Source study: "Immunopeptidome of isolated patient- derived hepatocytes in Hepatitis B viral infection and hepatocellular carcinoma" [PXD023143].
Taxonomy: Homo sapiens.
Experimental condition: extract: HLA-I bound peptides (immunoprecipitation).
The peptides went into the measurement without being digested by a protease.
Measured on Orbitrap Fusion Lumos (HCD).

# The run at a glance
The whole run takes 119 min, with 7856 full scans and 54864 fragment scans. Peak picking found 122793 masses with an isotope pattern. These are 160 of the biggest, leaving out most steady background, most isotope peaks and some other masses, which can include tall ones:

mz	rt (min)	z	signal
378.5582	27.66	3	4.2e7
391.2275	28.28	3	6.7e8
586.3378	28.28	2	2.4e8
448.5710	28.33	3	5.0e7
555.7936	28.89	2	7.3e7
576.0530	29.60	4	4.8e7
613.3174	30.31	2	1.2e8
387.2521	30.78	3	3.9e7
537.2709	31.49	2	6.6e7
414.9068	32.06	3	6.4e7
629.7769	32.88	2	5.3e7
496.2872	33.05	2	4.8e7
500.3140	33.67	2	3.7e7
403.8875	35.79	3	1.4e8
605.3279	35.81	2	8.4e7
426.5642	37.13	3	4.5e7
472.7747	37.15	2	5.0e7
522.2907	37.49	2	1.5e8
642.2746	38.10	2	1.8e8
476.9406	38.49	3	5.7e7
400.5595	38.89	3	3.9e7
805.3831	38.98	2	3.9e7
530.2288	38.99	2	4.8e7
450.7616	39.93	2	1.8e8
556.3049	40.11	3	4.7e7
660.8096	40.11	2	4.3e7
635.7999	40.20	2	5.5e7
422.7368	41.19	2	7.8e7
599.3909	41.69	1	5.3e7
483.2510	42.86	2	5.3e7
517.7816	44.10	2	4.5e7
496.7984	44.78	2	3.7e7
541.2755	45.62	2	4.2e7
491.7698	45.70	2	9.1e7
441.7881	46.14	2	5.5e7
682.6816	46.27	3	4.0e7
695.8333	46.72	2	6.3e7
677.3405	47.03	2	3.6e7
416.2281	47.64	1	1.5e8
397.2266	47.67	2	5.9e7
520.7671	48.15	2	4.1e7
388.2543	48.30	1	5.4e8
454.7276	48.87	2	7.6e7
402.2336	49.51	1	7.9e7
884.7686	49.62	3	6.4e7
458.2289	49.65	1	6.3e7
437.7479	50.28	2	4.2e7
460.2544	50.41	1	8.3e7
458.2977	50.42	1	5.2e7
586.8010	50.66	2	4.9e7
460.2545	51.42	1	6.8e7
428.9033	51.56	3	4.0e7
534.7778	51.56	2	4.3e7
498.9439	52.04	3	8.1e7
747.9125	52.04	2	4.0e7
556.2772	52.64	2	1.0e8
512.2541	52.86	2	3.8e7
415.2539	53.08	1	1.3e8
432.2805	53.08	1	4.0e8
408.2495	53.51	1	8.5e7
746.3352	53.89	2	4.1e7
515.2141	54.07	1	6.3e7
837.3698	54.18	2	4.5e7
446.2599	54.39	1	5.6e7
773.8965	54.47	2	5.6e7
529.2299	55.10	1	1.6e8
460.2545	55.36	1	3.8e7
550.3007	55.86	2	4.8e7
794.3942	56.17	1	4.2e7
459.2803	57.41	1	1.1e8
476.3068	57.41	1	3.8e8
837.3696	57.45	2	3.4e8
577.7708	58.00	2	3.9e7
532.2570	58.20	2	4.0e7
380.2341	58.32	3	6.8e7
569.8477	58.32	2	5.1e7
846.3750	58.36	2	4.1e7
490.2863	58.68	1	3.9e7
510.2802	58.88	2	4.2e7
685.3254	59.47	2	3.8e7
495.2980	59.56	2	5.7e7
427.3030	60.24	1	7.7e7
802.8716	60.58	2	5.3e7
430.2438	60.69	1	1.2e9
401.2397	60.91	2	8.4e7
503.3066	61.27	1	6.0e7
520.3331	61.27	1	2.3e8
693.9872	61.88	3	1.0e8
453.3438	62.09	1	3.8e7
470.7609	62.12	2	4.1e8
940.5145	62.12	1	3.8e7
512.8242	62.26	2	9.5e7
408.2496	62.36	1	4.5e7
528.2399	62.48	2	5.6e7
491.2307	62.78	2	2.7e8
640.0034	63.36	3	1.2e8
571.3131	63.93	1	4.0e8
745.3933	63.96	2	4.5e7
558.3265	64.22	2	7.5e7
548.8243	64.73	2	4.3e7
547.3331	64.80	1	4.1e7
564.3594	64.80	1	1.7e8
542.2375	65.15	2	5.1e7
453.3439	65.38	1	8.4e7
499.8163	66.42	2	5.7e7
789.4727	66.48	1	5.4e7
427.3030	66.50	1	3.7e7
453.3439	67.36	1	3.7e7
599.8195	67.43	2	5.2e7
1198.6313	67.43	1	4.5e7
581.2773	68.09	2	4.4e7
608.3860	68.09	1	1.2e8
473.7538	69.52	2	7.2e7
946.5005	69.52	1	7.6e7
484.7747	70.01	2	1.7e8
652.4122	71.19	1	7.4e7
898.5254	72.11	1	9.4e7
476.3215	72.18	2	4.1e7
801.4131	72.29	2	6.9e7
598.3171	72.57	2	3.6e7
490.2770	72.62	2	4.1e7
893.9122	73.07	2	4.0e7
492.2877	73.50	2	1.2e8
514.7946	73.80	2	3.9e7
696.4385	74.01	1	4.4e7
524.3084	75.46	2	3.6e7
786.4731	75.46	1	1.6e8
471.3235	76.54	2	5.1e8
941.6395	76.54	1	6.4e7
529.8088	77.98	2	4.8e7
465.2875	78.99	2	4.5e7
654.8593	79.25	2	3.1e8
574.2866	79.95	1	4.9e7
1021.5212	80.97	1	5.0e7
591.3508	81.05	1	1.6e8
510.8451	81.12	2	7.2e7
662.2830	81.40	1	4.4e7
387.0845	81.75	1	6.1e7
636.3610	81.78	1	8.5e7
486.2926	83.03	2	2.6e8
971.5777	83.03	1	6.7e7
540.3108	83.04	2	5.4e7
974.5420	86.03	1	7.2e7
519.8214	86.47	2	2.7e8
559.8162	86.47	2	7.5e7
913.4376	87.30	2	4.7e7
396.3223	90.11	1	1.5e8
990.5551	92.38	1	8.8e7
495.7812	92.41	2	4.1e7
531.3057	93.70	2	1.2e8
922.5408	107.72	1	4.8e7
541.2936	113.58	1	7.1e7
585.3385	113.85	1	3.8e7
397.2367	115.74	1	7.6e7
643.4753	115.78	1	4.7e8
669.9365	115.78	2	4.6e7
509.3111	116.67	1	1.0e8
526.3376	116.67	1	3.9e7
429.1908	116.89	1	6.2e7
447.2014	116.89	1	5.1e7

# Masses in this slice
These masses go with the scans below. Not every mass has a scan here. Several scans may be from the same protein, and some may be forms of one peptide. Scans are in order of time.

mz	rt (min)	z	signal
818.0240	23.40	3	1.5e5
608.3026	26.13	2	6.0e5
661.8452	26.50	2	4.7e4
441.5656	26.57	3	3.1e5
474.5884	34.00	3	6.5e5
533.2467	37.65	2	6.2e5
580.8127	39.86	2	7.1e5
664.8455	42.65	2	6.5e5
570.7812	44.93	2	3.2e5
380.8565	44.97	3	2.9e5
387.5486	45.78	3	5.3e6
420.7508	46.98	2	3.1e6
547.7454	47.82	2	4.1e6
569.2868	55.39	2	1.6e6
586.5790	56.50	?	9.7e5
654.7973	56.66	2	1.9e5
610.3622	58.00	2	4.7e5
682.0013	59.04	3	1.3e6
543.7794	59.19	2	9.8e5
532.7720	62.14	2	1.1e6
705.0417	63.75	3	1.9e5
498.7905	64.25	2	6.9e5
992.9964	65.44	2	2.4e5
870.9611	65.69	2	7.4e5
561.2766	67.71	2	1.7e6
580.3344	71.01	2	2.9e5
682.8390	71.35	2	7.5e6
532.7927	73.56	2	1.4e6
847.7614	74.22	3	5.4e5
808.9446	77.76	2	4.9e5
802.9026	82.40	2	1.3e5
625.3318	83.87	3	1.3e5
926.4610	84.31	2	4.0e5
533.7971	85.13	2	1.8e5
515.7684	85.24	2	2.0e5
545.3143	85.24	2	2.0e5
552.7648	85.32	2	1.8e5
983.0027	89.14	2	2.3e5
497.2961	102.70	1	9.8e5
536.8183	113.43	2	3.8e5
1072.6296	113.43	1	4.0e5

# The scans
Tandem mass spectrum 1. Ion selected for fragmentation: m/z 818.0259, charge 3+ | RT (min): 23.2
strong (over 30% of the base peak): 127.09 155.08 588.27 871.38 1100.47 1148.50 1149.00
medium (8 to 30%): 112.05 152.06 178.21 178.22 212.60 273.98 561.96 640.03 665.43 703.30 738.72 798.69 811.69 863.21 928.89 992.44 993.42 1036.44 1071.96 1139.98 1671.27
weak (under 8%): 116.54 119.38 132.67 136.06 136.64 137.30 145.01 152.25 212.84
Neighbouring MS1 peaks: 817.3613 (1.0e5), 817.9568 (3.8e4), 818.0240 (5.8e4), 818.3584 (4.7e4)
Rank 1: unassigned

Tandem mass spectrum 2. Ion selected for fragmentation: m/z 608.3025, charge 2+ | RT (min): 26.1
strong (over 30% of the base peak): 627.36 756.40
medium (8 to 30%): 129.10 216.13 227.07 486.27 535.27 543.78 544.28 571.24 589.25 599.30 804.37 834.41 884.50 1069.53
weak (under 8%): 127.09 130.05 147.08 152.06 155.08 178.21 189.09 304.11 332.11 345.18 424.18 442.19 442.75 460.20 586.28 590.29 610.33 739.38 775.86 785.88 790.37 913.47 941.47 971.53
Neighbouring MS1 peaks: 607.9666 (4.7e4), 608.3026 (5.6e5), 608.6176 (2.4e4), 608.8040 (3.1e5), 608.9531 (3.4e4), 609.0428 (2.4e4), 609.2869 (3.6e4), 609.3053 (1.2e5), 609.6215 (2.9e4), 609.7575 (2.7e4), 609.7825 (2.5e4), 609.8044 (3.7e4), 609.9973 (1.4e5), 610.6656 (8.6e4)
Rank 1: [+42.0106]-SDSKEPRVQQ 99%
Peak labels: [(147.08, "y1"), (627.36, "y5"), (756.40, "y6"), (884.50, "y7"), (442.75, "y7++"), (971.53, "y8"), (486.27, "y8++"), (543.78, "y9++"), (130.05, "b1"), (332.11, "b3"), (460.20, "b4"), (589.25, "b5"), (941.47, "b8"), (1069.53, "b9"), (535.27, "b9++"), (610.33, "y5-NH3"), (739.38, "y6-NH3"), (227.07, "b2-H2O"), (442.19, "b4-H2O"), (571.24, "b5-H2O"), (304.11, "a3"), (913.47, "a8"), (599.30, "p-H2O++"), (216.13, "int. SK"), (345.18, "int. SKE")]

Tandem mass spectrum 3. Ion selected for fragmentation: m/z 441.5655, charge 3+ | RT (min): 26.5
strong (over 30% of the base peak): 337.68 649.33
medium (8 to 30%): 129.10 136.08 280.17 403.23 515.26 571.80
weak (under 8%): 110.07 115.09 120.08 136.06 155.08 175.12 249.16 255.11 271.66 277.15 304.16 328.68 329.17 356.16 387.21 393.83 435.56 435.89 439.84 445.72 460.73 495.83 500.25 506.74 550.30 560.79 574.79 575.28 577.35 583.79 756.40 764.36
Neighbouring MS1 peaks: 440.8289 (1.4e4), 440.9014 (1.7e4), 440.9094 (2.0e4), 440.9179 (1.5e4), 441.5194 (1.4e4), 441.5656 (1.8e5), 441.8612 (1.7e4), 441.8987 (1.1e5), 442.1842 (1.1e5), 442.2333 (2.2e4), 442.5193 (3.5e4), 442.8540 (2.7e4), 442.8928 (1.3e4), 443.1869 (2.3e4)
Rank 1: YLRTDDRVER 99%
Peak labels: [(175.12, "y1"), (304.16, "y2"), (403.23, "y3"), (280.17, "y4++"), (337.68, "y5++"), (445.72, "y7++"), (387.21, "y9+++"), (277.15, "b2"), (649.33, "b5"), (764.36, "b6"), (460.73, "b7++"), (574.79, "b9++"), (271.66, "y4-NH3++"), (328.68, "y5-H2O++"), (329.17, "y5-NH3++"), (515.26, "y8-NH3++"), (571.80, "y9-NH3++"), (249.16, "a2"), (435.56, "p-H2O+++"), (435.89, "p-NH3+++"), (500.25, "int. DRVE"), (136.08, "immonium Y")]

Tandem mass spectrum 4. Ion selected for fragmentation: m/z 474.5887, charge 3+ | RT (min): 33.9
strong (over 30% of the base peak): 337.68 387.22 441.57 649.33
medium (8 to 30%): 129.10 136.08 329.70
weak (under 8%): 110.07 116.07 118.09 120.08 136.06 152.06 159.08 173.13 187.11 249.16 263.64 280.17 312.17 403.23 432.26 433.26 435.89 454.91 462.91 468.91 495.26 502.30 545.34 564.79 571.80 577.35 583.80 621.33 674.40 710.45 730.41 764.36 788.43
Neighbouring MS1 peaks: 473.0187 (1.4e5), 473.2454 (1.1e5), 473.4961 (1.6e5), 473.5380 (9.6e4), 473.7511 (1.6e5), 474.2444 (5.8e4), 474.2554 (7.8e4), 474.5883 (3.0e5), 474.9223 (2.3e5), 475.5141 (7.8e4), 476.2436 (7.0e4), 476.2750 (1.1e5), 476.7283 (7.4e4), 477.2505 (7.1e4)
Against scan 3, this peptide measures about 99.07 Da heavier. Shared peaks include that scan's b5 and b6. Shifted by that mass, divided by the ion's charge: that scan's y2 to 403.23 (y3 here), y3 to 502.30 (y4 here), y4++ to 329.70 (y5++ here), y5++ to 387.22 (y6++ here), y7++ to 495.26 (y8++ here).
Rank 1: YLRTDDRVERV 99%
Peak labels: [(118.09, "y1"), (403.23, "y3"), (502.30, "y4"), (329.70, "y5++"), (387.22, "y6++"), (495.26, "y8++"), (433.26, "b3"), (649.33, "b5"), (764.36, "b6"), (564.79, "y9-NH3++"), (621.33, "y10-NH3++"), (249.16, "a2"), (468.91, "p-NH3+++"), (136.08, "immonium Y")]

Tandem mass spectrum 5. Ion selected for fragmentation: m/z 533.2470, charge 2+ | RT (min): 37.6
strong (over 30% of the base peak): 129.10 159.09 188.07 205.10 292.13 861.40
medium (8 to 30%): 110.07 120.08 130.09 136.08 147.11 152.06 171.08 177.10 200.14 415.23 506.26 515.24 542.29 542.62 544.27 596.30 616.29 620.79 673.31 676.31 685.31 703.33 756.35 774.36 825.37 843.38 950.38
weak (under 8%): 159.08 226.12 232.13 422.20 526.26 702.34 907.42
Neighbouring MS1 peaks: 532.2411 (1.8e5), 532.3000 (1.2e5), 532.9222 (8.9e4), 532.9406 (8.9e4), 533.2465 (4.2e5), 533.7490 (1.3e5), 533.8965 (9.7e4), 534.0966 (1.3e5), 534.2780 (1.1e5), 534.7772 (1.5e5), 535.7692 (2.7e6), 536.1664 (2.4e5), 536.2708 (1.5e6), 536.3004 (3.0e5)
Rank 1: GTKGAEETSW 99%
Peak labels: [(205.10, "y1"), (292.13, "y2"), (907.42, "y8"), (159.08, "b2"), (415.23, "b5"), (544.27, "b6"), (673.31, "b7"), (774.36, "b8"), (861.40, "b9"), (526.26, "b6-H2O"), (756.35, "b8-H2O"), (843.38, "b9-H2O"), (422.20, "b9-H2O++"), (159.09, "immonium W")]

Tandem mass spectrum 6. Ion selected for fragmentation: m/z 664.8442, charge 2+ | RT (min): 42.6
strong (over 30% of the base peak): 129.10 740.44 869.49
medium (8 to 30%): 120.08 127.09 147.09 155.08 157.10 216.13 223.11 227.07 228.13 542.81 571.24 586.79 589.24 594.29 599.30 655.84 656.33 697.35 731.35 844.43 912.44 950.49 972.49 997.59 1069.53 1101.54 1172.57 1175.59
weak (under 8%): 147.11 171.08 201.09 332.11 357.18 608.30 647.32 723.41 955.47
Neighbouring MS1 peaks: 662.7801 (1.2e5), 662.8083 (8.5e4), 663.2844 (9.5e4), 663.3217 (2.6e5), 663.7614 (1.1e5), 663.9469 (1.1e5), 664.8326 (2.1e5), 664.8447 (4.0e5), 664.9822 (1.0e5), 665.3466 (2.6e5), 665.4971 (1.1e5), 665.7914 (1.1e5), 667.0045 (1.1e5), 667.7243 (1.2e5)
Against scan 2, the neutral mass is about 113.08 Da heavier. Recurring here: that scan's b3, b5 and b9. Moved by the same mass, divided by the ion's charge: that scan's y5 to 740.44 (y6 here), y6 to 869.49 (y7 here), y8++ to 542.81 (y9++ here).
Rank 1: [+42.0106]-SDSKEPRVQQL 99%
Peak labels: [(740.44, "y6"), (869.49, "y7"), (542.81, "y9++"), (332.11, "b3"), (589.24, "b5"), (1069.53, "b9"), (599.30, "b10++"), (723.41, "y6-NH3"), (227.07, "b2-H2O"), (571.24, "b5-H2O"), (655.84, "p-H2O++"), (656.33, "p-NH3++"), (216.13, "int. SK"), (228.13, "int. VQ")]

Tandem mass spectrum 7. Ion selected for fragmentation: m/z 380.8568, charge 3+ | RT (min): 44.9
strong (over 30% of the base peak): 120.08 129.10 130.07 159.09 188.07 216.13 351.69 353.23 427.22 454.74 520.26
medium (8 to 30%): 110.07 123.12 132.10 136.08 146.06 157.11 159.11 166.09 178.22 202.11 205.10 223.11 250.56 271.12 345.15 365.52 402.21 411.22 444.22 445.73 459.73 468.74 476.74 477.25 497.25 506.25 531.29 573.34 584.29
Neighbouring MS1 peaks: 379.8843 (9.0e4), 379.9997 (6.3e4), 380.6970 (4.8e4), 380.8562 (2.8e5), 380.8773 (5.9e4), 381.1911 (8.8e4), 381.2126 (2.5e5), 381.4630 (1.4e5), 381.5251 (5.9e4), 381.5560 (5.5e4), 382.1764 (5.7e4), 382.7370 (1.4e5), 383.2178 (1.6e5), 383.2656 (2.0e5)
Rank 1: TSRSNRFSW 99%
Peak labels: [(205.10, "y1"), (476.74, "y7++"), (520.26, "y8++"), (351.69, "b6++"), (468.74, "b8++"), (459.73, "b8-H2O++"), (120.08, "immonium F"), (159.09, "immonium W")]

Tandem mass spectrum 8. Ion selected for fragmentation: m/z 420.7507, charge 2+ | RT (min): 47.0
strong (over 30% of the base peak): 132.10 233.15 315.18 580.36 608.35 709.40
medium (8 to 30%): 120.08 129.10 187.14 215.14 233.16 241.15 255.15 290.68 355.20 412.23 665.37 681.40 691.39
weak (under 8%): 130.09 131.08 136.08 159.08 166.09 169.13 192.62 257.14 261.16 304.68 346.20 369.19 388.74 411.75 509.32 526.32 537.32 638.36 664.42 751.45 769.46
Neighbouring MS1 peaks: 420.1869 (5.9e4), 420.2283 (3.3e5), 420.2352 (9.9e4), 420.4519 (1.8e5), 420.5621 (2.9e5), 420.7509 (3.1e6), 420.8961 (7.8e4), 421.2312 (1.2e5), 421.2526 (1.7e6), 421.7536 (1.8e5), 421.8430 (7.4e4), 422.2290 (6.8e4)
Rank 1: ASRPPVTL 99%
Peak labels: [(132.10, "y1"), (233.15, "y2"), (526.32, "y5"), (769.46, "y7"), (159.08, "b2"), (315.18, "b3"), (412.23, "b4"), (255.15, "b5++"), (608.35, "b6"), (304.68, "b6++"), (709.40, "b7"), (355.20, "b7++"), (215.14, "y2-H2O"), (664.42, "y6-H2O"), (751.45, "y7-H2O"), (691.39, "b7-H2O"), (346.20, "b7-H2O++"), (131.08, "a2"), (580.36, "a6"), (681.40, "a7"), (411.75, "p-H2O++")]

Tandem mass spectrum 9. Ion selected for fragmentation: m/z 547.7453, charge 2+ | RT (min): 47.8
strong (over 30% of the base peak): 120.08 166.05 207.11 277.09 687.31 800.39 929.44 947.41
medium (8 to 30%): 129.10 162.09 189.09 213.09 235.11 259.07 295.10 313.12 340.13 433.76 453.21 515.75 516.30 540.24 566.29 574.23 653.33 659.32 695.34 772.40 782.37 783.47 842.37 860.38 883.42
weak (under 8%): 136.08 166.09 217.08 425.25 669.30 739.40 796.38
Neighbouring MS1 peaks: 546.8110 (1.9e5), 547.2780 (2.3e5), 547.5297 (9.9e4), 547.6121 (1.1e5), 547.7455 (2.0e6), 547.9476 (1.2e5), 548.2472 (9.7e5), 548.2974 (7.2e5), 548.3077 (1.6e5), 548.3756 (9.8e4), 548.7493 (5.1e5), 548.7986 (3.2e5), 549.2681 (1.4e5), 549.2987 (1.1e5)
Rank 1: FSSDHLIEM[+15.9949] 99%
Peak labels: [(166.05, "y1"), (295.10, "y2"), (860.38, "y7"), (947.41, "y8"), (235.11, "b2"), (574.23, "b5"), (687.31, "b6"), (800.39, "b7"), (929.44, "b8"), (277.09, "y2-H2O"), (796.38, "y7-CH4SO"), (842.37, "y7-H2O"), (883.42, "y8-CH4SO"), (669.30, "b6-H2O"), (207.11, "a2"), (659.32, "a6"), (772.40, "a7"), (515.75, "p-CH4SO++"), (340.13, "int. SDH"), (453.21, "int. SDHL"), (120.08, "immonium F")]

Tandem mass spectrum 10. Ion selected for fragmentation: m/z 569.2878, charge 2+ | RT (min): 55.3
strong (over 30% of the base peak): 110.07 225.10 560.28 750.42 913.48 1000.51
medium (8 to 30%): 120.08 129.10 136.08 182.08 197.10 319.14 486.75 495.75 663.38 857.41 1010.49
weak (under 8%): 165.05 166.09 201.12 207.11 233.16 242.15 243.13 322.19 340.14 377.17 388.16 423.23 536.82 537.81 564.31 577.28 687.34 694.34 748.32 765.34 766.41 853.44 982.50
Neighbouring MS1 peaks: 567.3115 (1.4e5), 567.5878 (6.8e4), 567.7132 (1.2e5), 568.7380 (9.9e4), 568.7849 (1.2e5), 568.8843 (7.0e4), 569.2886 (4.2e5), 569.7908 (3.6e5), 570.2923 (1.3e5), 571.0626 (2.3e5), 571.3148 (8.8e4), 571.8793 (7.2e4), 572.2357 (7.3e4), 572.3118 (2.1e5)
Rank 1: HSYSVLERF 99%
Peak labels: [(166.09, "y1"), (322.19, "y2"), (564.31, "y4"), (663.38, "y5"), (750.42, "y6"), (913.48, "y7"), (1000.51, "y8"), (225.10, "b2"), (388.16, "b3"), (486.75, "b8++"), (982.50, "y8-H2O"), (197.10, "a2"), (560.28, "p-H2O++"), (243.13, "int. LE"), (110.07, "immonium H"), (120.08, "immonium F"), (136.08, "immonium Y")]

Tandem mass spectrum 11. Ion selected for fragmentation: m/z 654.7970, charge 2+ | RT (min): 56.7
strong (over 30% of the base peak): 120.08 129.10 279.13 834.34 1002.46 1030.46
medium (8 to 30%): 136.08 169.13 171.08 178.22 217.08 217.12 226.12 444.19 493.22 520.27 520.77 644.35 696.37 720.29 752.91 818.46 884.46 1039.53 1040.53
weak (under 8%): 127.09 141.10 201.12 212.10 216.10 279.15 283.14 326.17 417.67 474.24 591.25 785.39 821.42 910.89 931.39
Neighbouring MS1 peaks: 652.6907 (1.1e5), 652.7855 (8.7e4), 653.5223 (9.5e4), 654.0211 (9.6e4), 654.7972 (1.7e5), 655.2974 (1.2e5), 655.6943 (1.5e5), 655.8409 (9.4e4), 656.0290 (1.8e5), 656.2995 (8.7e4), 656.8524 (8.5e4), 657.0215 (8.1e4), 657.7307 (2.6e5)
Rank 1: RDGDFENPVPY 95%
Peak labels: [(279.13, "y2"), (444.19, "b4"), (591.25, "b5"), (720.29, "b6"), (834.34, "b7"), (417.67, "b7++"), (931.39, "b8"), (1030.46, "b9"), (1002.46, "a9"), (212.10, "int. NP"), (120.08, "immonium F"), (136.08, "immonium Y")]

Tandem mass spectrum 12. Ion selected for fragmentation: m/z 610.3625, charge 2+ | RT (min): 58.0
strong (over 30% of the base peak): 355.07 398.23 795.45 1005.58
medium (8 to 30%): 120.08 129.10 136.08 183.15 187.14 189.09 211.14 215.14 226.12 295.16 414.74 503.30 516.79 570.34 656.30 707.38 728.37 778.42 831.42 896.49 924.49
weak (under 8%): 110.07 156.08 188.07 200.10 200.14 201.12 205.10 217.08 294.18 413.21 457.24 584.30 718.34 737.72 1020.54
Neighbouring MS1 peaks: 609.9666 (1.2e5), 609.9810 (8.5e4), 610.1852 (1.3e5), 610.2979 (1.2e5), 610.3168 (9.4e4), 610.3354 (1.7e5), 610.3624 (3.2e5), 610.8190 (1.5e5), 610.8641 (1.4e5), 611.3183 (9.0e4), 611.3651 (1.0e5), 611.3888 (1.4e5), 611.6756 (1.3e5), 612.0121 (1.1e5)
Rank 1: LTPLPQPNRAL 90%
Peak labels: [(570.34, "y5"), (795.45, "y7"), (398.23, "y7++"), (1005.58, "y9"), (503.30, "y9++"), (215.14, "b2"), (778.42, "y7-NH3"), (294.18, "b3-H2O"), (187.14, "a2"), (183.15, "int. PL-CO"), (211.14, "int. PL"), (226.12, "int. PQ")]

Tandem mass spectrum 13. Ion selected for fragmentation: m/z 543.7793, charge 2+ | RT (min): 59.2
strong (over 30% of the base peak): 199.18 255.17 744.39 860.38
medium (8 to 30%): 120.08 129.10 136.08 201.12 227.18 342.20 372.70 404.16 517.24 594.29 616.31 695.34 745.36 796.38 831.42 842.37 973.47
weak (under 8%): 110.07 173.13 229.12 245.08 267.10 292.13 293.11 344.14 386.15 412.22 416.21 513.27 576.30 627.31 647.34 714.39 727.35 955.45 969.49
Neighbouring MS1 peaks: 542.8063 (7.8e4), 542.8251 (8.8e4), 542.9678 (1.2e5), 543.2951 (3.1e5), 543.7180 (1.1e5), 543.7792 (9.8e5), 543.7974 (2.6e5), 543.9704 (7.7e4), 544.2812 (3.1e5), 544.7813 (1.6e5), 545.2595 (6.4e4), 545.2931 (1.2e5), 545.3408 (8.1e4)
Rank 1: LLDEVLHTM[+15.9949] 99%
Peak labels: [(267.10, "y2"), (404.16, "y3"), (517.24, "y4"), (616.31, "y5"), (745.36, "y6"), (860.38, "y7"), (973.47, "y8"), (227.18, "b2"), (342.20, "b3"), (386.15, "y3-H2O"), (727.35, "y6-H2O"), (796.38, "y7-CH4SO"), (842.37, "y7-H2O"), (955.45, "y8-H2O"), (199.18, "a2"), (201.12, "int. LD-CO"), (229.12, "int. LD"), (245.08, "int. DE"), (344.14, "int. DEV"), (110.07, "immonium H")]

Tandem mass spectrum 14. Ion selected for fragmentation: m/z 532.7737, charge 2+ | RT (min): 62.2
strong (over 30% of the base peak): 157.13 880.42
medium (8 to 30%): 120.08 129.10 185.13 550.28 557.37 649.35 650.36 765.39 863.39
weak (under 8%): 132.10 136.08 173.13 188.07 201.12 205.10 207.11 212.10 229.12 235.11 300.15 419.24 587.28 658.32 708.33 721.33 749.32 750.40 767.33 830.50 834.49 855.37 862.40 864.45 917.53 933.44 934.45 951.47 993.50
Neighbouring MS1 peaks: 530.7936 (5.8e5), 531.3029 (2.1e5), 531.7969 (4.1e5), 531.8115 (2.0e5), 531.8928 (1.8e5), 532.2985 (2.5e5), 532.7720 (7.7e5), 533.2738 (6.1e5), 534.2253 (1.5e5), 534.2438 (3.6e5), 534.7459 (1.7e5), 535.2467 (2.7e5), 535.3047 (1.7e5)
Rank 1: ALDDSRFQI 99%
Peak labels: [(132.10, "y1"), (650.36, "y5"), (765.39, "y6"), (880.42, "y7"), (993.50, "y8"), (185.13, "b2"), (300.15, "b3"), (658.32, "b6"), (933.44, "b8"), (862.40, "y7-H2O"), (863.39, "y7-NH3"), (157.13, "a2"), (201.12, "int. LD-CO"), (229.12, "int. LD"), (120.08, "immonium F"), (934.45, "b8 isotope")]

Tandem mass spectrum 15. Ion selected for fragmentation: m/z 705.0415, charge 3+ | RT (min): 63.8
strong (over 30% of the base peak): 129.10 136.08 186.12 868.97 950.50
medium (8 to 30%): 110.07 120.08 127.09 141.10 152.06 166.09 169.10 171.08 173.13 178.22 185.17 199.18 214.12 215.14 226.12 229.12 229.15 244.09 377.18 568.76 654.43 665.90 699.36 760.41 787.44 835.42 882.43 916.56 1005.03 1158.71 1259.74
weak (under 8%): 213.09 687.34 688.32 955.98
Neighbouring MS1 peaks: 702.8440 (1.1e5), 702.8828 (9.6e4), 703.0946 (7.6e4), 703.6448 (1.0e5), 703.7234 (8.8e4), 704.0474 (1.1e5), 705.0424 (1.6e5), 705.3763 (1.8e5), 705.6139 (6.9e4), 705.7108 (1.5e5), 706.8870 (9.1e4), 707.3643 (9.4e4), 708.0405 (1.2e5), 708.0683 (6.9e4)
Rank 1: NVYYNEATGGKYVPRAVLV 90%
Peak labels: [(654.43, "y6"), (916.56, "y8"), (1158.71, "y11"), (1259.74, "y12"), (665.90, "y13++"), (787.44, "y15++"), (868.97, "y16++"), (950.50, "y17++"), (214.12, "b2"), (377.18, "b3"), (186.12, "a2"), (699.36, "p-NH3+++"), (244.09, "int. NE"), (136.08, "immonium Y")]

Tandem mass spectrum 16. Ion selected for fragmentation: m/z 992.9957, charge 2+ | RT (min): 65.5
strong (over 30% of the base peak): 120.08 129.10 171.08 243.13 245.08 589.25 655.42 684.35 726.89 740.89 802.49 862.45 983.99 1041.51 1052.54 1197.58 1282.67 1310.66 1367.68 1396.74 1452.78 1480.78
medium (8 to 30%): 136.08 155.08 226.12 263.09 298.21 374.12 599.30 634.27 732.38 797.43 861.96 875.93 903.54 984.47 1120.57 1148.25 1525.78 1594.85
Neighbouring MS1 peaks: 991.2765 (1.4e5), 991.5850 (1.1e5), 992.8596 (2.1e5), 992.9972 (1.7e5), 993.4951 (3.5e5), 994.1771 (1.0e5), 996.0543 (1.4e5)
Relative to scan 6, the neutral mass is about 656.30 Da heavier. Recurring here: that scan's b5 and b10++. Shifted by that mass: scan 6's y6 to 1396.74 (y12 here), y7 to 1525.78 (y13 here).
Rank 1: [+42.0106]-SDSKEPRVQQLGLLEED 98%
Peak labels: [(263.09, "y2"), (1396.74, "y12"), (1525.78, "y13"), (245.08, "b2"), (589.25, "b5"), (1197.58, "b10"), (599.30, "b10++"), (1310.66, "b11"), (1367.68, "b12"), (684.35, "b12++"), (1480.78, "b13"), (740.89, "b13++"), (797.43, "b14++"), (861.96, "b15++"), (374.12, "y3-H2O"), (1282.67, "y11-NH3"), (862.45, "y15-NH3++"), (732.38, "b13-NH3++"), (1452.78, "a13"), (983.99, "p-H2O++"), (984.47, "p-NH3++"), (243.13, "int. LE")]

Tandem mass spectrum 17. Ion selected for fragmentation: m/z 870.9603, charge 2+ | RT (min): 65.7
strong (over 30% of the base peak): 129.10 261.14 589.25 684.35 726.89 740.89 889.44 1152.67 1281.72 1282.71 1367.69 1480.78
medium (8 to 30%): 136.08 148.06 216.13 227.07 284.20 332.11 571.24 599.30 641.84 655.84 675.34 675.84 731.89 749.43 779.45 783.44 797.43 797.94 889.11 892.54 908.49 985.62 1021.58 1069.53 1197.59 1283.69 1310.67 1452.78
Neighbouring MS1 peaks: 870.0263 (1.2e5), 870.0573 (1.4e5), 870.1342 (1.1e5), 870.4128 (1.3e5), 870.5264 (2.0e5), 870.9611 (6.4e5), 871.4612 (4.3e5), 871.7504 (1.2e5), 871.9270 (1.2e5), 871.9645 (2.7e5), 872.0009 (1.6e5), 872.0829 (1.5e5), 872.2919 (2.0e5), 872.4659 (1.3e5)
Relative to scan 16, the neutral mass is about 244.07 Da lighter. Recurring here: that scan's b10, b10++, b11, b12, b12++, b13, b13++ and b14++. Shifted by that mass: scan 16's y12 to 1152.67 (y10 here), y13 to 1281.72 (y11 here).
Rank 1: [+42.0106]-SDSKEPRVQQLGLLE 99%
Peak labels: [(148.06, "y1"), (261.14, "y2"), (1152.67, "y10"), (1281.72, "y11"), (332.11, "b3"), (589.25, "b5"), (1069.53, "b9"), (1197.59, "b10"), (599.30, "b10++"), (1310.67, "b11"), (655.84, "b11++"), (1367.69, "b12"), (684.35, "b12++"), (1480.78, "b13"), (740.89, "b13++"), (797.43, "b14++"), (227.07, "b2-H2O"), (571.24, "b5-H2O"), (675.34, "b12-H2O++"), (675.84, "b12-NH3++"), (731.89, "b13-H2O++"), (1452.78, "a13"), (216.13, "int. SK"), (284.20, "int. LGL"), (797.94, "b14++ isotope")]

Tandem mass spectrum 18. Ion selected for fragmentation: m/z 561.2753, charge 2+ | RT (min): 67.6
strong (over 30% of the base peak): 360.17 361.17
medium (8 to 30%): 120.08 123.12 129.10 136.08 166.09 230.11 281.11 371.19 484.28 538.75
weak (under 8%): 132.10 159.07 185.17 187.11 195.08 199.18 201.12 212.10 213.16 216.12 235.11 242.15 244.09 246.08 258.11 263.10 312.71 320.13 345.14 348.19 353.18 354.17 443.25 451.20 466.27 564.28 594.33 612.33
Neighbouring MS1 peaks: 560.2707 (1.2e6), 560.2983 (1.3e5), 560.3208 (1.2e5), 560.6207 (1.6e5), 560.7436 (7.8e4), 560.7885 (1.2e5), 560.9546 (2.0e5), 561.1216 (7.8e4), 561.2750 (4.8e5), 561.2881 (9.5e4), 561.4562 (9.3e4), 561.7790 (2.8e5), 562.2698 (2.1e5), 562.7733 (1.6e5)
Rank 1: QELLQTQDF 99%
Peak labels: [(166.09, "y1"), (281.11, "y2"), (258.11, "b2"), (371.19, "b3"), (484.28, "b4"), (612.33, "b5"), (263.10, "y2-H2O"), (353.18, "b3-H2O"), (354.17, "b3-NH3"), (466.27, "b4-H2O"), (594.33, "b5-H2O"), (230.11, "a2"), (345.14, "int. TQD"), (120.08, "immonium F")]

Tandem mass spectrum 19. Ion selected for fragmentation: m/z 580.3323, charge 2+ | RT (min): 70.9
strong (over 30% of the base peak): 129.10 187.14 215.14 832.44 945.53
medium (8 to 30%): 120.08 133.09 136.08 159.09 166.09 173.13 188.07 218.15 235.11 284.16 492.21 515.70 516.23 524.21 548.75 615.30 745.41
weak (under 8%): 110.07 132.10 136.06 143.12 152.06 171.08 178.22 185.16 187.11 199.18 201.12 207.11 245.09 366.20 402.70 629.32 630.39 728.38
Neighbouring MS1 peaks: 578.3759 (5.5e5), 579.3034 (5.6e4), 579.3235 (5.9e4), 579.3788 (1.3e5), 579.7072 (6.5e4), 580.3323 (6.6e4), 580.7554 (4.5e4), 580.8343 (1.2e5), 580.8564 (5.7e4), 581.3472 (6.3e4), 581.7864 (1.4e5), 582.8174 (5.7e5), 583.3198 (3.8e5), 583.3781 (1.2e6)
Rank 1: TLISDIEAVKA 99%
Peak labels: [(218.15, "y2"), (630.39, "y6"), (745.41, "y7"), (832.44, "y8"), (945.53, "y9"), (215.14, "b2"), (201.12, "y2-NH3"), (728.38, "y7-NH3"), (187.14, "a2")]

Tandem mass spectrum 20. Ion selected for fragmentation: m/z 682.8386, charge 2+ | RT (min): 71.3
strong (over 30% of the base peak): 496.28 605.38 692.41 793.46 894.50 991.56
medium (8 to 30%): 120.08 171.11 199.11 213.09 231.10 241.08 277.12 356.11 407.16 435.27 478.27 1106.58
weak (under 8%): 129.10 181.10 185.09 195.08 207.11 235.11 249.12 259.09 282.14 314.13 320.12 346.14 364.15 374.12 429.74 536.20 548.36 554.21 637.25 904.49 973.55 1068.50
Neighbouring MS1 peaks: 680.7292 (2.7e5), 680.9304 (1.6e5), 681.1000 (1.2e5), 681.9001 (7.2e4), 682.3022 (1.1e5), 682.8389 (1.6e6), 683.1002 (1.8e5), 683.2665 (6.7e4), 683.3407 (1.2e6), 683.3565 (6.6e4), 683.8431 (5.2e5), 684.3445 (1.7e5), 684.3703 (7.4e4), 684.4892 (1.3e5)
Rank 1: EEDPTTSGIRLF 99%
Peak labels: [(435.27, "y3"), (548.36, "y4"), (605.38, "y5"), (692.41, "y6"), (793.46, "y7"), (894.50, "y8"), (991.56, "y9"), (496.28, "y9++"), (1106.58, "y10"), (259.09, "b2"), (374.12, "b3"), (973.55, "y9-H2O"), (241.08, "b2-H2O"), (356.11, "b3-H2O"), (554.21, "b5-H2O"), (1068.50, "b10-H2O"), (231.10, "a2"), (171.11, "int. GI"), (181.10, "int. PT-H2O"), (185.09, "int. DP-CO"), (199.11, "int. PT"), (213.09, "int. DP"), (314.13, "int. DPT"), (120.08, "immonium F")]

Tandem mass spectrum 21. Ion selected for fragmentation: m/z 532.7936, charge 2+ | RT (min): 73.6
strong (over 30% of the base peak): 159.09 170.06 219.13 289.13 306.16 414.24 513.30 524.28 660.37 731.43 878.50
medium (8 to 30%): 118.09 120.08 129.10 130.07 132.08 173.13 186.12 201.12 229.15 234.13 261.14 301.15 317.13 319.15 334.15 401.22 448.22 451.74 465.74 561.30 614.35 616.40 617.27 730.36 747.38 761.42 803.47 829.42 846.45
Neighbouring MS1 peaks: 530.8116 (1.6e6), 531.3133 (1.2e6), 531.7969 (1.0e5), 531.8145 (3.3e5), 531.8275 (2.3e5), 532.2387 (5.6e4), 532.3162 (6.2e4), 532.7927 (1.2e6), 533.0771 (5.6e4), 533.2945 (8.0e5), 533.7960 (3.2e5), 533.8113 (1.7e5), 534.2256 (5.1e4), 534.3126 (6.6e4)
Rank 1: WFDGKLVTV 99%
Peak labels: [(118.09, "y1"), (219.13, "y2"), (616.40, "y6"), (731.43, "y7"), (878.50, "y8"), (334.15, "b2"), (747.38, "b6"), (846.45, "b7"), (201.12, "y2-H2O"), (617.27, "b5-NH3"), (730.36, "b6-NH3"), (829.42, "b7-NH3"), (465.74, "b8-NH3++"), (306.16, "a2"), (524.28, "p-NH3++"), (186.12, "int. GK"), (301.15, "int. DGK"), (414.24, "int. DGKL"), (448.22, "int. FDGK"), (120.08, "immonium F"), (159.09, "immonium W")]

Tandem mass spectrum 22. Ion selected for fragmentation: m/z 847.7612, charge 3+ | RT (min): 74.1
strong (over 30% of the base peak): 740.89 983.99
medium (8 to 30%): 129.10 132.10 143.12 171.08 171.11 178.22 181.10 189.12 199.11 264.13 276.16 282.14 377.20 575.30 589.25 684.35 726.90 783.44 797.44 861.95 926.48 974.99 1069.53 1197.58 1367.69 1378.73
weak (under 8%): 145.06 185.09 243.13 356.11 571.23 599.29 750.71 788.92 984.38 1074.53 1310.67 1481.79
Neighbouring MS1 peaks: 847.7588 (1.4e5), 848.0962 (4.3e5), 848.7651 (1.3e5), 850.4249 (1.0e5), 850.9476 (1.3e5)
Compared with scan 16, the neutral mass is about 556.28 Da heavier. The peaks in common include scan 16's b10, b10++, b11, b12, b12++, b13++, b14++ and b15++.
Rank 1: [+42.0106]-SDSKEPRVQQLGLLEEDPTTSGI 99%
Peak labels: [(132.10, "y1"), (189.12, "y2"), (276.16, "y3"), (377.20, "y4"), (575.30, "y6"), (589.25, "b5"), (1069.53, "b9"), (1197.58, "b10"), (599.29, "b10++"), (1310.67, "b11"), (1367.69, "b12"), (684.35, "b12++"), (740.89, "b13++"), (797.44, "b14++"), (861.95, "b15++"), (926.48, "b16++"), (983.99, "b17++"), (171.11, "y2-H2O"), (571.23, "b5-H2O"), (788.92, "b14-NH3++"), (974.99, "b17-H2O++"), (1074.53, "b19-NH3++"), (145.06, "int. SG"), (181.10, "int. PT-H2O"), (199.11, "int. PT"), (243.13, "int. LE")]

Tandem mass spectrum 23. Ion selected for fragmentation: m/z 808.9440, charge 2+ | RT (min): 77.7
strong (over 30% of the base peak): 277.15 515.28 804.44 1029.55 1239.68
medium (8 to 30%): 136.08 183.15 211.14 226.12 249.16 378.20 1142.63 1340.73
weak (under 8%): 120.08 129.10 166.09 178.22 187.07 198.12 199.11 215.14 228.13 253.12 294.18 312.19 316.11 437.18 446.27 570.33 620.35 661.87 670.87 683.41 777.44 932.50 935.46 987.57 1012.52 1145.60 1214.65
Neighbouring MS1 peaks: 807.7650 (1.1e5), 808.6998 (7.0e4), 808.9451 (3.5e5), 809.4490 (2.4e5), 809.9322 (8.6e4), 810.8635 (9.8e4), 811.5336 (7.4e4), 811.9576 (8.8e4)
Rank 1: YLTPLPQPNRALSF 99%
Peak labels: [(166.09, "y1"), (253.12, "y2"), (804.44, "y7"), (932.50, "y8"), (1029.55, "y9"), (515.28, "y9++"), (1142.63, "y10"), (1239.68, "y11"), (620.35, "y11++"), (1340.73, "y12"), (670.87, "y12++"), (277.15, "b2"), (378.20, "b3"), (1012.52, "y9-NH3"), (661.87, "y12-H2O++"), (570.33, "b5-H2O"), (249.16, "a2"), (183.15, "int. PL-CO"), (198.12, "int. PQ-CO"), (199.11, "int. TP"), (211.14, "int. PL"), (215.14, "int. LT"), (226.12, "int. PQ"), (294.18, "int. LTP-H2O"), (312.19, "int. LTP"), (120.08, "immonium F"), (136.08, "immonium Y")]

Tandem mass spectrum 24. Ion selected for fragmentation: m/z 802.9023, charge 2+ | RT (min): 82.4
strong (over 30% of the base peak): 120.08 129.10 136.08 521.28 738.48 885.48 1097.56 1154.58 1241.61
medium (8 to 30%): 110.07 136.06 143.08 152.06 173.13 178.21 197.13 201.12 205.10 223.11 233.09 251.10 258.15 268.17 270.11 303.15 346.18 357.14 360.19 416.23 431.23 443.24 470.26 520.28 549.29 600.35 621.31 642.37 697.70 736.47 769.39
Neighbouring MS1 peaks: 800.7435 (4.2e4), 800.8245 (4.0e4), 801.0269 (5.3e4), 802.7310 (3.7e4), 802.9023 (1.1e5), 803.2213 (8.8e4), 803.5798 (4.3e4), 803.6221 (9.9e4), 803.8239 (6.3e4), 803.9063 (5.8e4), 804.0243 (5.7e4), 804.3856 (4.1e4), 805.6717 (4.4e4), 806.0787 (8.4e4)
Rank 1: YSLSGPDPSTAILHF 99%
Peak labels: [(303.15, "y2"), (416.23, "y3"), (600.35, "y5"), (885.48, "y8"), (443.24, "y8++"), (1097.56, "y10"), (549.29, "y10++"), (1154.58, "y11"), (1241.61, "y12"), (621.31, "y12++"), (251.10, "b2"), (233.09, "b2-H2O"), (346.18, "b3-H2O"), (223.11, "a2"), (173.13, "int. SL-CO"), (201.12, "int. SL"), (258.15, "int. LSG"), (270.11, "int. GPD"), (357.14, "int. SGPD"), (470.26, "int. PSTAI"), (110.07, "immonium H"), (120.08, "immonium F"), (136.08, "immonium Y")]

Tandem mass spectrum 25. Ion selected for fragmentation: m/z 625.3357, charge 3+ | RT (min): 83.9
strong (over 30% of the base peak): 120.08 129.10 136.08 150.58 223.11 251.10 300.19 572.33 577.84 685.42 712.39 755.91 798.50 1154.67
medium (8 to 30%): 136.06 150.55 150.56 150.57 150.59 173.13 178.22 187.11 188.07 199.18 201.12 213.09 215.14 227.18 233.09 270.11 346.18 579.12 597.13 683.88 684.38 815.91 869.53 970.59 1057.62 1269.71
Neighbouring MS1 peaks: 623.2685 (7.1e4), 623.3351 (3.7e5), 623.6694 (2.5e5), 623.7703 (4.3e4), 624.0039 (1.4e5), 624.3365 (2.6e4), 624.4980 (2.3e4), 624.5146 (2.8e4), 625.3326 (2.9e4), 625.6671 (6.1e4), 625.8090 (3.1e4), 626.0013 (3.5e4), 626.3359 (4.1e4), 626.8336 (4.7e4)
Compared with scan 24, this peptide measures about 269.20 Da heavier. Shared peaks include that scan's b2. Shifted by that mass, divided by the ion's charge: that scan's y2 to 572.33 (y4 here), y3 to 685.42 (y5 here), y5 to 869.53 (y7 here), y8 to 1154.67 (y10 here), y8++ to 577.84 (y10++ here).
Rank 1: YSLSGPDPSTAILHFRL 90%
Peak labels: [(572.33, "y4"), (685.42, "y5"), (798.50, "y6"), (869.53, "y7"), (970.59, "y8"), (1057.62, "y9"), (1154.67, "y10"), (577.84, "y10++"), (1269.71, "y11"), (683.88, "y12++"), (712.39, "y13++"), (755.91, "y14++"), (251.10, "b2"), (233.09, "b2-H2O"), (346.18, "b3-H2O"), (223.11, "a2"), (173.13, "int. SL-CO"), (199.18, "int. IL-CO"), (201.12, "int. SL"), (213.09, "int. PD"), (227.18, "int. IL"), (270.11, "int. GPD"), (120.08, "immonium F"), (136.08, "immonium Y"), (684.38, "y12++ isotope")]

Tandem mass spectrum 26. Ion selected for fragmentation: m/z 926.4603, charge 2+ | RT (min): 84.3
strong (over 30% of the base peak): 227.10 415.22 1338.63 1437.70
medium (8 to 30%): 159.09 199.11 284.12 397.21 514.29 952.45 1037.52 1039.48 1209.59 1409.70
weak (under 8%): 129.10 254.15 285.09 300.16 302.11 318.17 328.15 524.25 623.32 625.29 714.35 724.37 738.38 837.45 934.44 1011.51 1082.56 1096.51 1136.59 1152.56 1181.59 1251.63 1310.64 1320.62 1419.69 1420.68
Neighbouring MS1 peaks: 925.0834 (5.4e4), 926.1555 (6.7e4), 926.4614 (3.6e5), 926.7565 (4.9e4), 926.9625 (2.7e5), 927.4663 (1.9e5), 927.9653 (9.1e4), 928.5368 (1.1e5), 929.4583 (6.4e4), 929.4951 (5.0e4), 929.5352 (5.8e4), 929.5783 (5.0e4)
Rank 1: WDGELLTHSGLEVPEGL 99%
Peak labels: [(318.17, "y3"), (415.22, "y4"), (514.29, "y5"), (1037.52, "y10"), (302.11, "b2"), (714.35, "b6"), (952.45, "b8"), (1039.48, "b9"), (1096.51, "b10"), (1209.59, "b11"), (1338.63, "b12"), (1437.70, "b13"), (300.16, "y3-H2O"), (397.21, "y4-H2O"), (934.44, "b8-H2O"), (1320.62, "b12-H2O"), (1419.69, "b13-H2O"), (1181.59, "a11"), (1310.64, "a12"), (1409.70, "a13"), (199.11, "int. PE-CO"), (227.10, "int. PE"), (284.12, "int. PEG"), (159.09, "immonium W")]

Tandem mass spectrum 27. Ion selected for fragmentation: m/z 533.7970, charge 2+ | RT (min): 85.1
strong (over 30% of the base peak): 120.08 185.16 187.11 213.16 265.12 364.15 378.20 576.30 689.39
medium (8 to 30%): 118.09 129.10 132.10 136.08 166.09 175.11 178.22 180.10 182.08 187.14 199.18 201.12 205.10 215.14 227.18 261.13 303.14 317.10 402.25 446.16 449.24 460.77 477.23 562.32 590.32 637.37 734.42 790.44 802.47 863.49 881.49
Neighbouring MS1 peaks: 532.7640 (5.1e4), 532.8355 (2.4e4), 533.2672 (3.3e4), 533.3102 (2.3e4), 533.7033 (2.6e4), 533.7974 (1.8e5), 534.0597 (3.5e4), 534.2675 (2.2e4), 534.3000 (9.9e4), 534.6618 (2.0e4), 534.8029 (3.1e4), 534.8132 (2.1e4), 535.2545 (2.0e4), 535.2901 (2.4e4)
Rank 1: LVYEAIIM[+15.9949]V 98%
Peak labels: [(118.09, "y1"), (265.12, "y2"), (378.20, "y3"), (562.32, "y5"), (213.16, "b2"), (576.30, "b5"), (689.39, "b6"), (802.47, "b7"), (201.12, "y2-CH4SO"), (790.44, "y7-CH4SO"), (185.16, "a2"), (364.15, "int. YEA"), (477.23, "int. YEAI"), (136.08, "immonium Y")]

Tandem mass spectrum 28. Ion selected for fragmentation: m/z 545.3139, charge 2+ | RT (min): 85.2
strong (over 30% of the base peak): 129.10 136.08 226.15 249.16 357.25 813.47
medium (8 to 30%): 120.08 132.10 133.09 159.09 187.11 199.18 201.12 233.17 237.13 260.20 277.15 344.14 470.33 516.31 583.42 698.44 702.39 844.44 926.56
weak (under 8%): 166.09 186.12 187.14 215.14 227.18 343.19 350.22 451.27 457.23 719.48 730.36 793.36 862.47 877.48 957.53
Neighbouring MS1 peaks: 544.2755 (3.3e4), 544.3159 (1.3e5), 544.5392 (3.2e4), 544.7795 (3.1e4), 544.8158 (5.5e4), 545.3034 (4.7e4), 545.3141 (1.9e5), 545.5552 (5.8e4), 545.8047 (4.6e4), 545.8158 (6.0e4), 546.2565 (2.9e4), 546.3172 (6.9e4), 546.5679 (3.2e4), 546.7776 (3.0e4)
Rank 1: YLDDLLPKL 99%
Peak labels: [(132.10, "y1"), (260.20, "y2"), (357.25, "y3"), (470.33, "y4"), (583.42, "y5"), (698.44, "y6"), (813.47, "y7"), (926.56, "y8"), (277.15, "b2"), (249.16, "a2"), (199.18, "int. LL-CO"), (226.15, "int. PK"), (227.18, "int. LL"), (344.14, "int. LDD"), (457.23, "int. LDDL"), (136.08, "immonium Y")]

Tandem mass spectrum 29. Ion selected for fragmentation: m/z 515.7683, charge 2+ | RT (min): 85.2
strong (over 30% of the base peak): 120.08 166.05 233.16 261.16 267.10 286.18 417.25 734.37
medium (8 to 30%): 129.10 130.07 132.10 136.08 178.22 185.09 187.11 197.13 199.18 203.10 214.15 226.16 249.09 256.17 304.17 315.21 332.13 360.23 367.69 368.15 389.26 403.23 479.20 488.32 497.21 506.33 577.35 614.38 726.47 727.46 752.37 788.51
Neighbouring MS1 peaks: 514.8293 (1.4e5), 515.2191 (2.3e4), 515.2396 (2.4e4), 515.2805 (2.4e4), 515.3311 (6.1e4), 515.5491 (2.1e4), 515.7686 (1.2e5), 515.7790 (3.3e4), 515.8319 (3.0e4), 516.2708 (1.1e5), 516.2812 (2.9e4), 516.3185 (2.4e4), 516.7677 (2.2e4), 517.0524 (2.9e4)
Rank 1: FLVGVFTTM[+15.9949] 99%
Peak labels: [(166.05, "y1"), (267.10, "y2"), (368.15, "y3"), (261.16, "b2"), (360.23, "b3"), (417.25, "b4"), (203.10, "y2-CH4SO"), (249.09, "y2-H2O"), (497.21, "y4-H2O"), (752.37, "y7-H2O"), (233.16, "a2"), (389.26, "a4"), (256.17, "int. VGV"), (304.17, "int. GVF"), (403.23, "int. VGVF"), (120.08, "immonium F")]

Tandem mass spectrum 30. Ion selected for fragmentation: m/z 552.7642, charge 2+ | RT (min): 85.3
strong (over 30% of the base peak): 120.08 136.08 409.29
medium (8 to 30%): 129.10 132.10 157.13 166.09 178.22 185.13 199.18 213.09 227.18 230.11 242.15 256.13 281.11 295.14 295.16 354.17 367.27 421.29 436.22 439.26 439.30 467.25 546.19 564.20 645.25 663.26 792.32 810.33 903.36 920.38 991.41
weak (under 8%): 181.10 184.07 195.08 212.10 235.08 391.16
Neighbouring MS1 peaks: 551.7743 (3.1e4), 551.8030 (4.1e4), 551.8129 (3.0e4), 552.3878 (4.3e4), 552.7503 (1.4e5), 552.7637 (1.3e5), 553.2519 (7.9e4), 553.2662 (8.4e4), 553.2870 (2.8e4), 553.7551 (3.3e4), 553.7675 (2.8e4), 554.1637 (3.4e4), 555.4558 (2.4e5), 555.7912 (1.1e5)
Against scan 18, the neutral mass is about 17.02 Da lighter. The peaks in common include that scan's y1 and y2. Shifted by that mass: scan 18's b3 to 354.17, b4 to 467.25.
Rank 1: [-17.0265]-QELLQTQDF 99%
Peak labels: [(166.09, "y1"), (281.11, "y2"), (354.17, "b3"), (467.25, "b4"), (391.16, "y3-H2O"), (213.09, "a2"), (439.26, "a4"), (120.08, "immonium F")]

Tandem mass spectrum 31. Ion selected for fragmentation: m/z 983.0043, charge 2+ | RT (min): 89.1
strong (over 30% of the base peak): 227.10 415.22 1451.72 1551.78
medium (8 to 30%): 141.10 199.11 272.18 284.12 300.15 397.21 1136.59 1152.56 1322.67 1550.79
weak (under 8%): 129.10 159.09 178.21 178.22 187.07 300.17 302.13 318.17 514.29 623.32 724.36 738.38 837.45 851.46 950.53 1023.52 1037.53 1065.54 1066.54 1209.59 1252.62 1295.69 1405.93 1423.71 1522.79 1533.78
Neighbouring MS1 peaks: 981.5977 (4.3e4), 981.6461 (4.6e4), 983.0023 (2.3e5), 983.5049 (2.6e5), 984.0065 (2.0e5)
Relative to scan 26, the neutral mass is about 113.09 Da heavier. Recurring here: that scan's y3, y4, y5 and y10. Shifted by that mass: scan 26's b8 to 1065.54 (b9 here), b9 to 1152.56 (b10 here), b10 to 1209.59 (b11 here), b11 to 1322.67 (b12 here), b12 to 1451.72 (b13 here).
Rank 1: LWDGELLTHSGLEVPEGL 98%
Peak labels: [(318.17, "y3"), (415.22, "y4"), (514.29, "y5"), (1037.53, "y10"), (300.17, "b2"), (1065.54, "b9"), (1152.56, "b10"), (1209.59, "b11"), (1322.67, "b12"), (1451.72, "b13"), (1550.79, "b14"), (300.15, "y3-H2O"), (397.21, "y4-H2O"), (738.38, "y14-H2O++"), (272.18, "a2"), (1423.71, "a13"), (1522.79, "a14"), (187.07, "int. GE"), (199.11, "int. PE-CO"), (227.10, "int. PE"), (284.12, "int. PEG"), (159.09, "immonium W"), (1066.54, "b9 isotope"), (1551.78, "b14 isotope")]

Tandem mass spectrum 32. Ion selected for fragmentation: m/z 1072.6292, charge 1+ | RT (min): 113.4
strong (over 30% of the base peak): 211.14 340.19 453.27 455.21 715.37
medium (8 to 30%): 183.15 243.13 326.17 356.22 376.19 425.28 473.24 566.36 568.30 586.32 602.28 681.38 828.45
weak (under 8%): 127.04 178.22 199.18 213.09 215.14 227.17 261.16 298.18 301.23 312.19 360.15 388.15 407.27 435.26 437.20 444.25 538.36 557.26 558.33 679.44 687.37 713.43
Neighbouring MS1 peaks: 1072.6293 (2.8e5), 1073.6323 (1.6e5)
Rank 1: IFDPLEIIL 99%
Peak labels: [(261.16, "b2"), (376.19, "b3"), (473.24, "b4"), (586.32, "b5"), (715.37, "b6"), (828.45, "b7"), (227.17, "y2-H2O"), (679.44, "y6-H2O"), (558.33, "a5"), (687.37, "a6")]

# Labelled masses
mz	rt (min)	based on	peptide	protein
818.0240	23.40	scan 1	not assigned	-
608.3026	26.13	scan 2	[+42.0106]-SDSKEPRVQQ	CLEC4M
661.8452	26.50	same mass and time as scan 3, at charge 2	YLRTDDRVER	MGST1
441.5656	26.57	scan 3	YLRTDDRVER	MGST1
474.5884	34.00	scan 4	YLRTDDRVERV	MGST1
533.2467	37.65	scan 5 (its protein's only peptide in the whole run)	GTKGAEETSW	SCAF1 (rests on one peptide)
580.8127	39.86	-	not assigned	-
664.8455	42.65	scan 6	[+42.0106]-SDSKEPRVQQL	CLEC4M
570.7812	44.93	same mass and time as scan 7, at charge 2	TSRSNRFSW	CLEC4M
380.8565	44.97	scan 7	TSRSNRFSW	CLEC4M
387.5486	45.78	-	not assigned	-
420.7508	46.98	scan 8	ASRPPVTL	PCBP1 (or a close relative)
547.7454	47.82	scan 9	FSSDHLIEM[+15.9949]	MYO1B
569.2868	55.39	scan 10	HSYSVLERF	PDCD4
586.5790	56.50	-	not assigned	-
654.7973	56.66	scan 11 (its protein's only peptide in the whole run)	RDGDFENPVPY	ERP29 (rests on one peptide)
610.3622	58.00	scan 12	LTPLPQPNRAL	MGST1
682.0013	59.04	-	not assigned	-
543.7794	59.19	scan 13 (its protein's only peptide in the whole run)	LLDEVLHTM[+15.9949]	SMAD4 (rests on one peptide)
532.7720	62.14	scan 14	ALDDSRFQI	SYNE1
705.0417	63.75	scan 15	NVYYNEATGGKYVPRAVLV	TUBB4B
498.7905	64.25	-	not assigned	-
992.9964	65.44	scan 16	[+42.0106]-SDSKEPRVQQLGLLEED	CLEC4M
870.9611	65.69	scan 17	[+42.0106]-SDSKEPRVQQLGLLE	CLEC4M
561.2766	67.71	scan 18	QELLQTQDF	EHD1
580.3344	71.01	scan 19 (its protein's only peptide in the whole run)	TLISDIEAVKA	TSPAN14 (rests on one peptide)
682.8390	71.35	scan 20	EEDPTTSGIRLF	CLEC4M
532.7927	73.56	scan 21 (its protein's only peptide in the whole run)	WFDGKLVTV	LEMD3 (rests on one peptide)
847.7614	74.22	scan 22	[+42.0106]-SDSKEPRVQQLGLLEEDPTTSGI	CLEC4M
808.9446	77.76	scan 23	YLTPLPQPNRALSF	MGST1
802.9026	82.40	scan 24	YSLSGPDPSTAILHF	MGST1
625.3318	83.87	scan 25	YSLSGPDPSTAILHFRL	MGST1
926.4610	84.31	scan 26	WDGELLTHSGLEVPEGL	SPRYD4
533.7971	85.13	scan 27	LVYEAIIM[+15.9949]V	PDCD4
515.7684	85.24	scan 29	FLVGVFTTM[+15.9949]	TRANK1
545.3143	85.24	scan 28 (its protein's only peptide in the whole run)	YLDDLLPKL	UBE3B (rests on one peptide)
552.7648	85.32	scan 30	[-17.0265]-QELLQTQDF	EHD1
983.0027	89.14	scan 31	LWDGELLTHSGLEVPEGL	SPRYD4
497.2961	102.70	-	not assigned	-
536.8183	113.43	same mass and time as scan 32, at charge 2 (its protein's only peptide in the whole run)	IFDPLEIIL	BRD1 (rests on one peptide)
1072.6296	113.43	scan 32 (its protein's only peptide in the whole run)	IFDPLEIIL	BRD1 (rests on one peptide)

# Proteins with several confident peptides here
- Scans 2, 6, 7, 16, 17, 20 and 22: 7 peptides of C-type lectin domain family 4 member M (CLEC4M, Q9H2X3). These scans cover residues 2-27 and 319-327 of its 399 residues.
- Scans 3, 4, 12, 23, 24 and 25: 6 peptides of Microsomal glutathione S-transferase 1 (MGST1, P10620). These scans cover residues 62-72, 93-109 and 121-134 of its 155 residues.
- Scans 10 and 27: 2 peptides of Programmed cell death protein 4 (PDCD4, Q53EL6). These scans cover residues 363-371 and 421-429 of its 469 residues.
- Scans 26 and 31: 2 peptides of SPRY domain-containing protein 4 (SPRYD4, Q8WW59). These scans cover residues 190-207 of its 207 residues.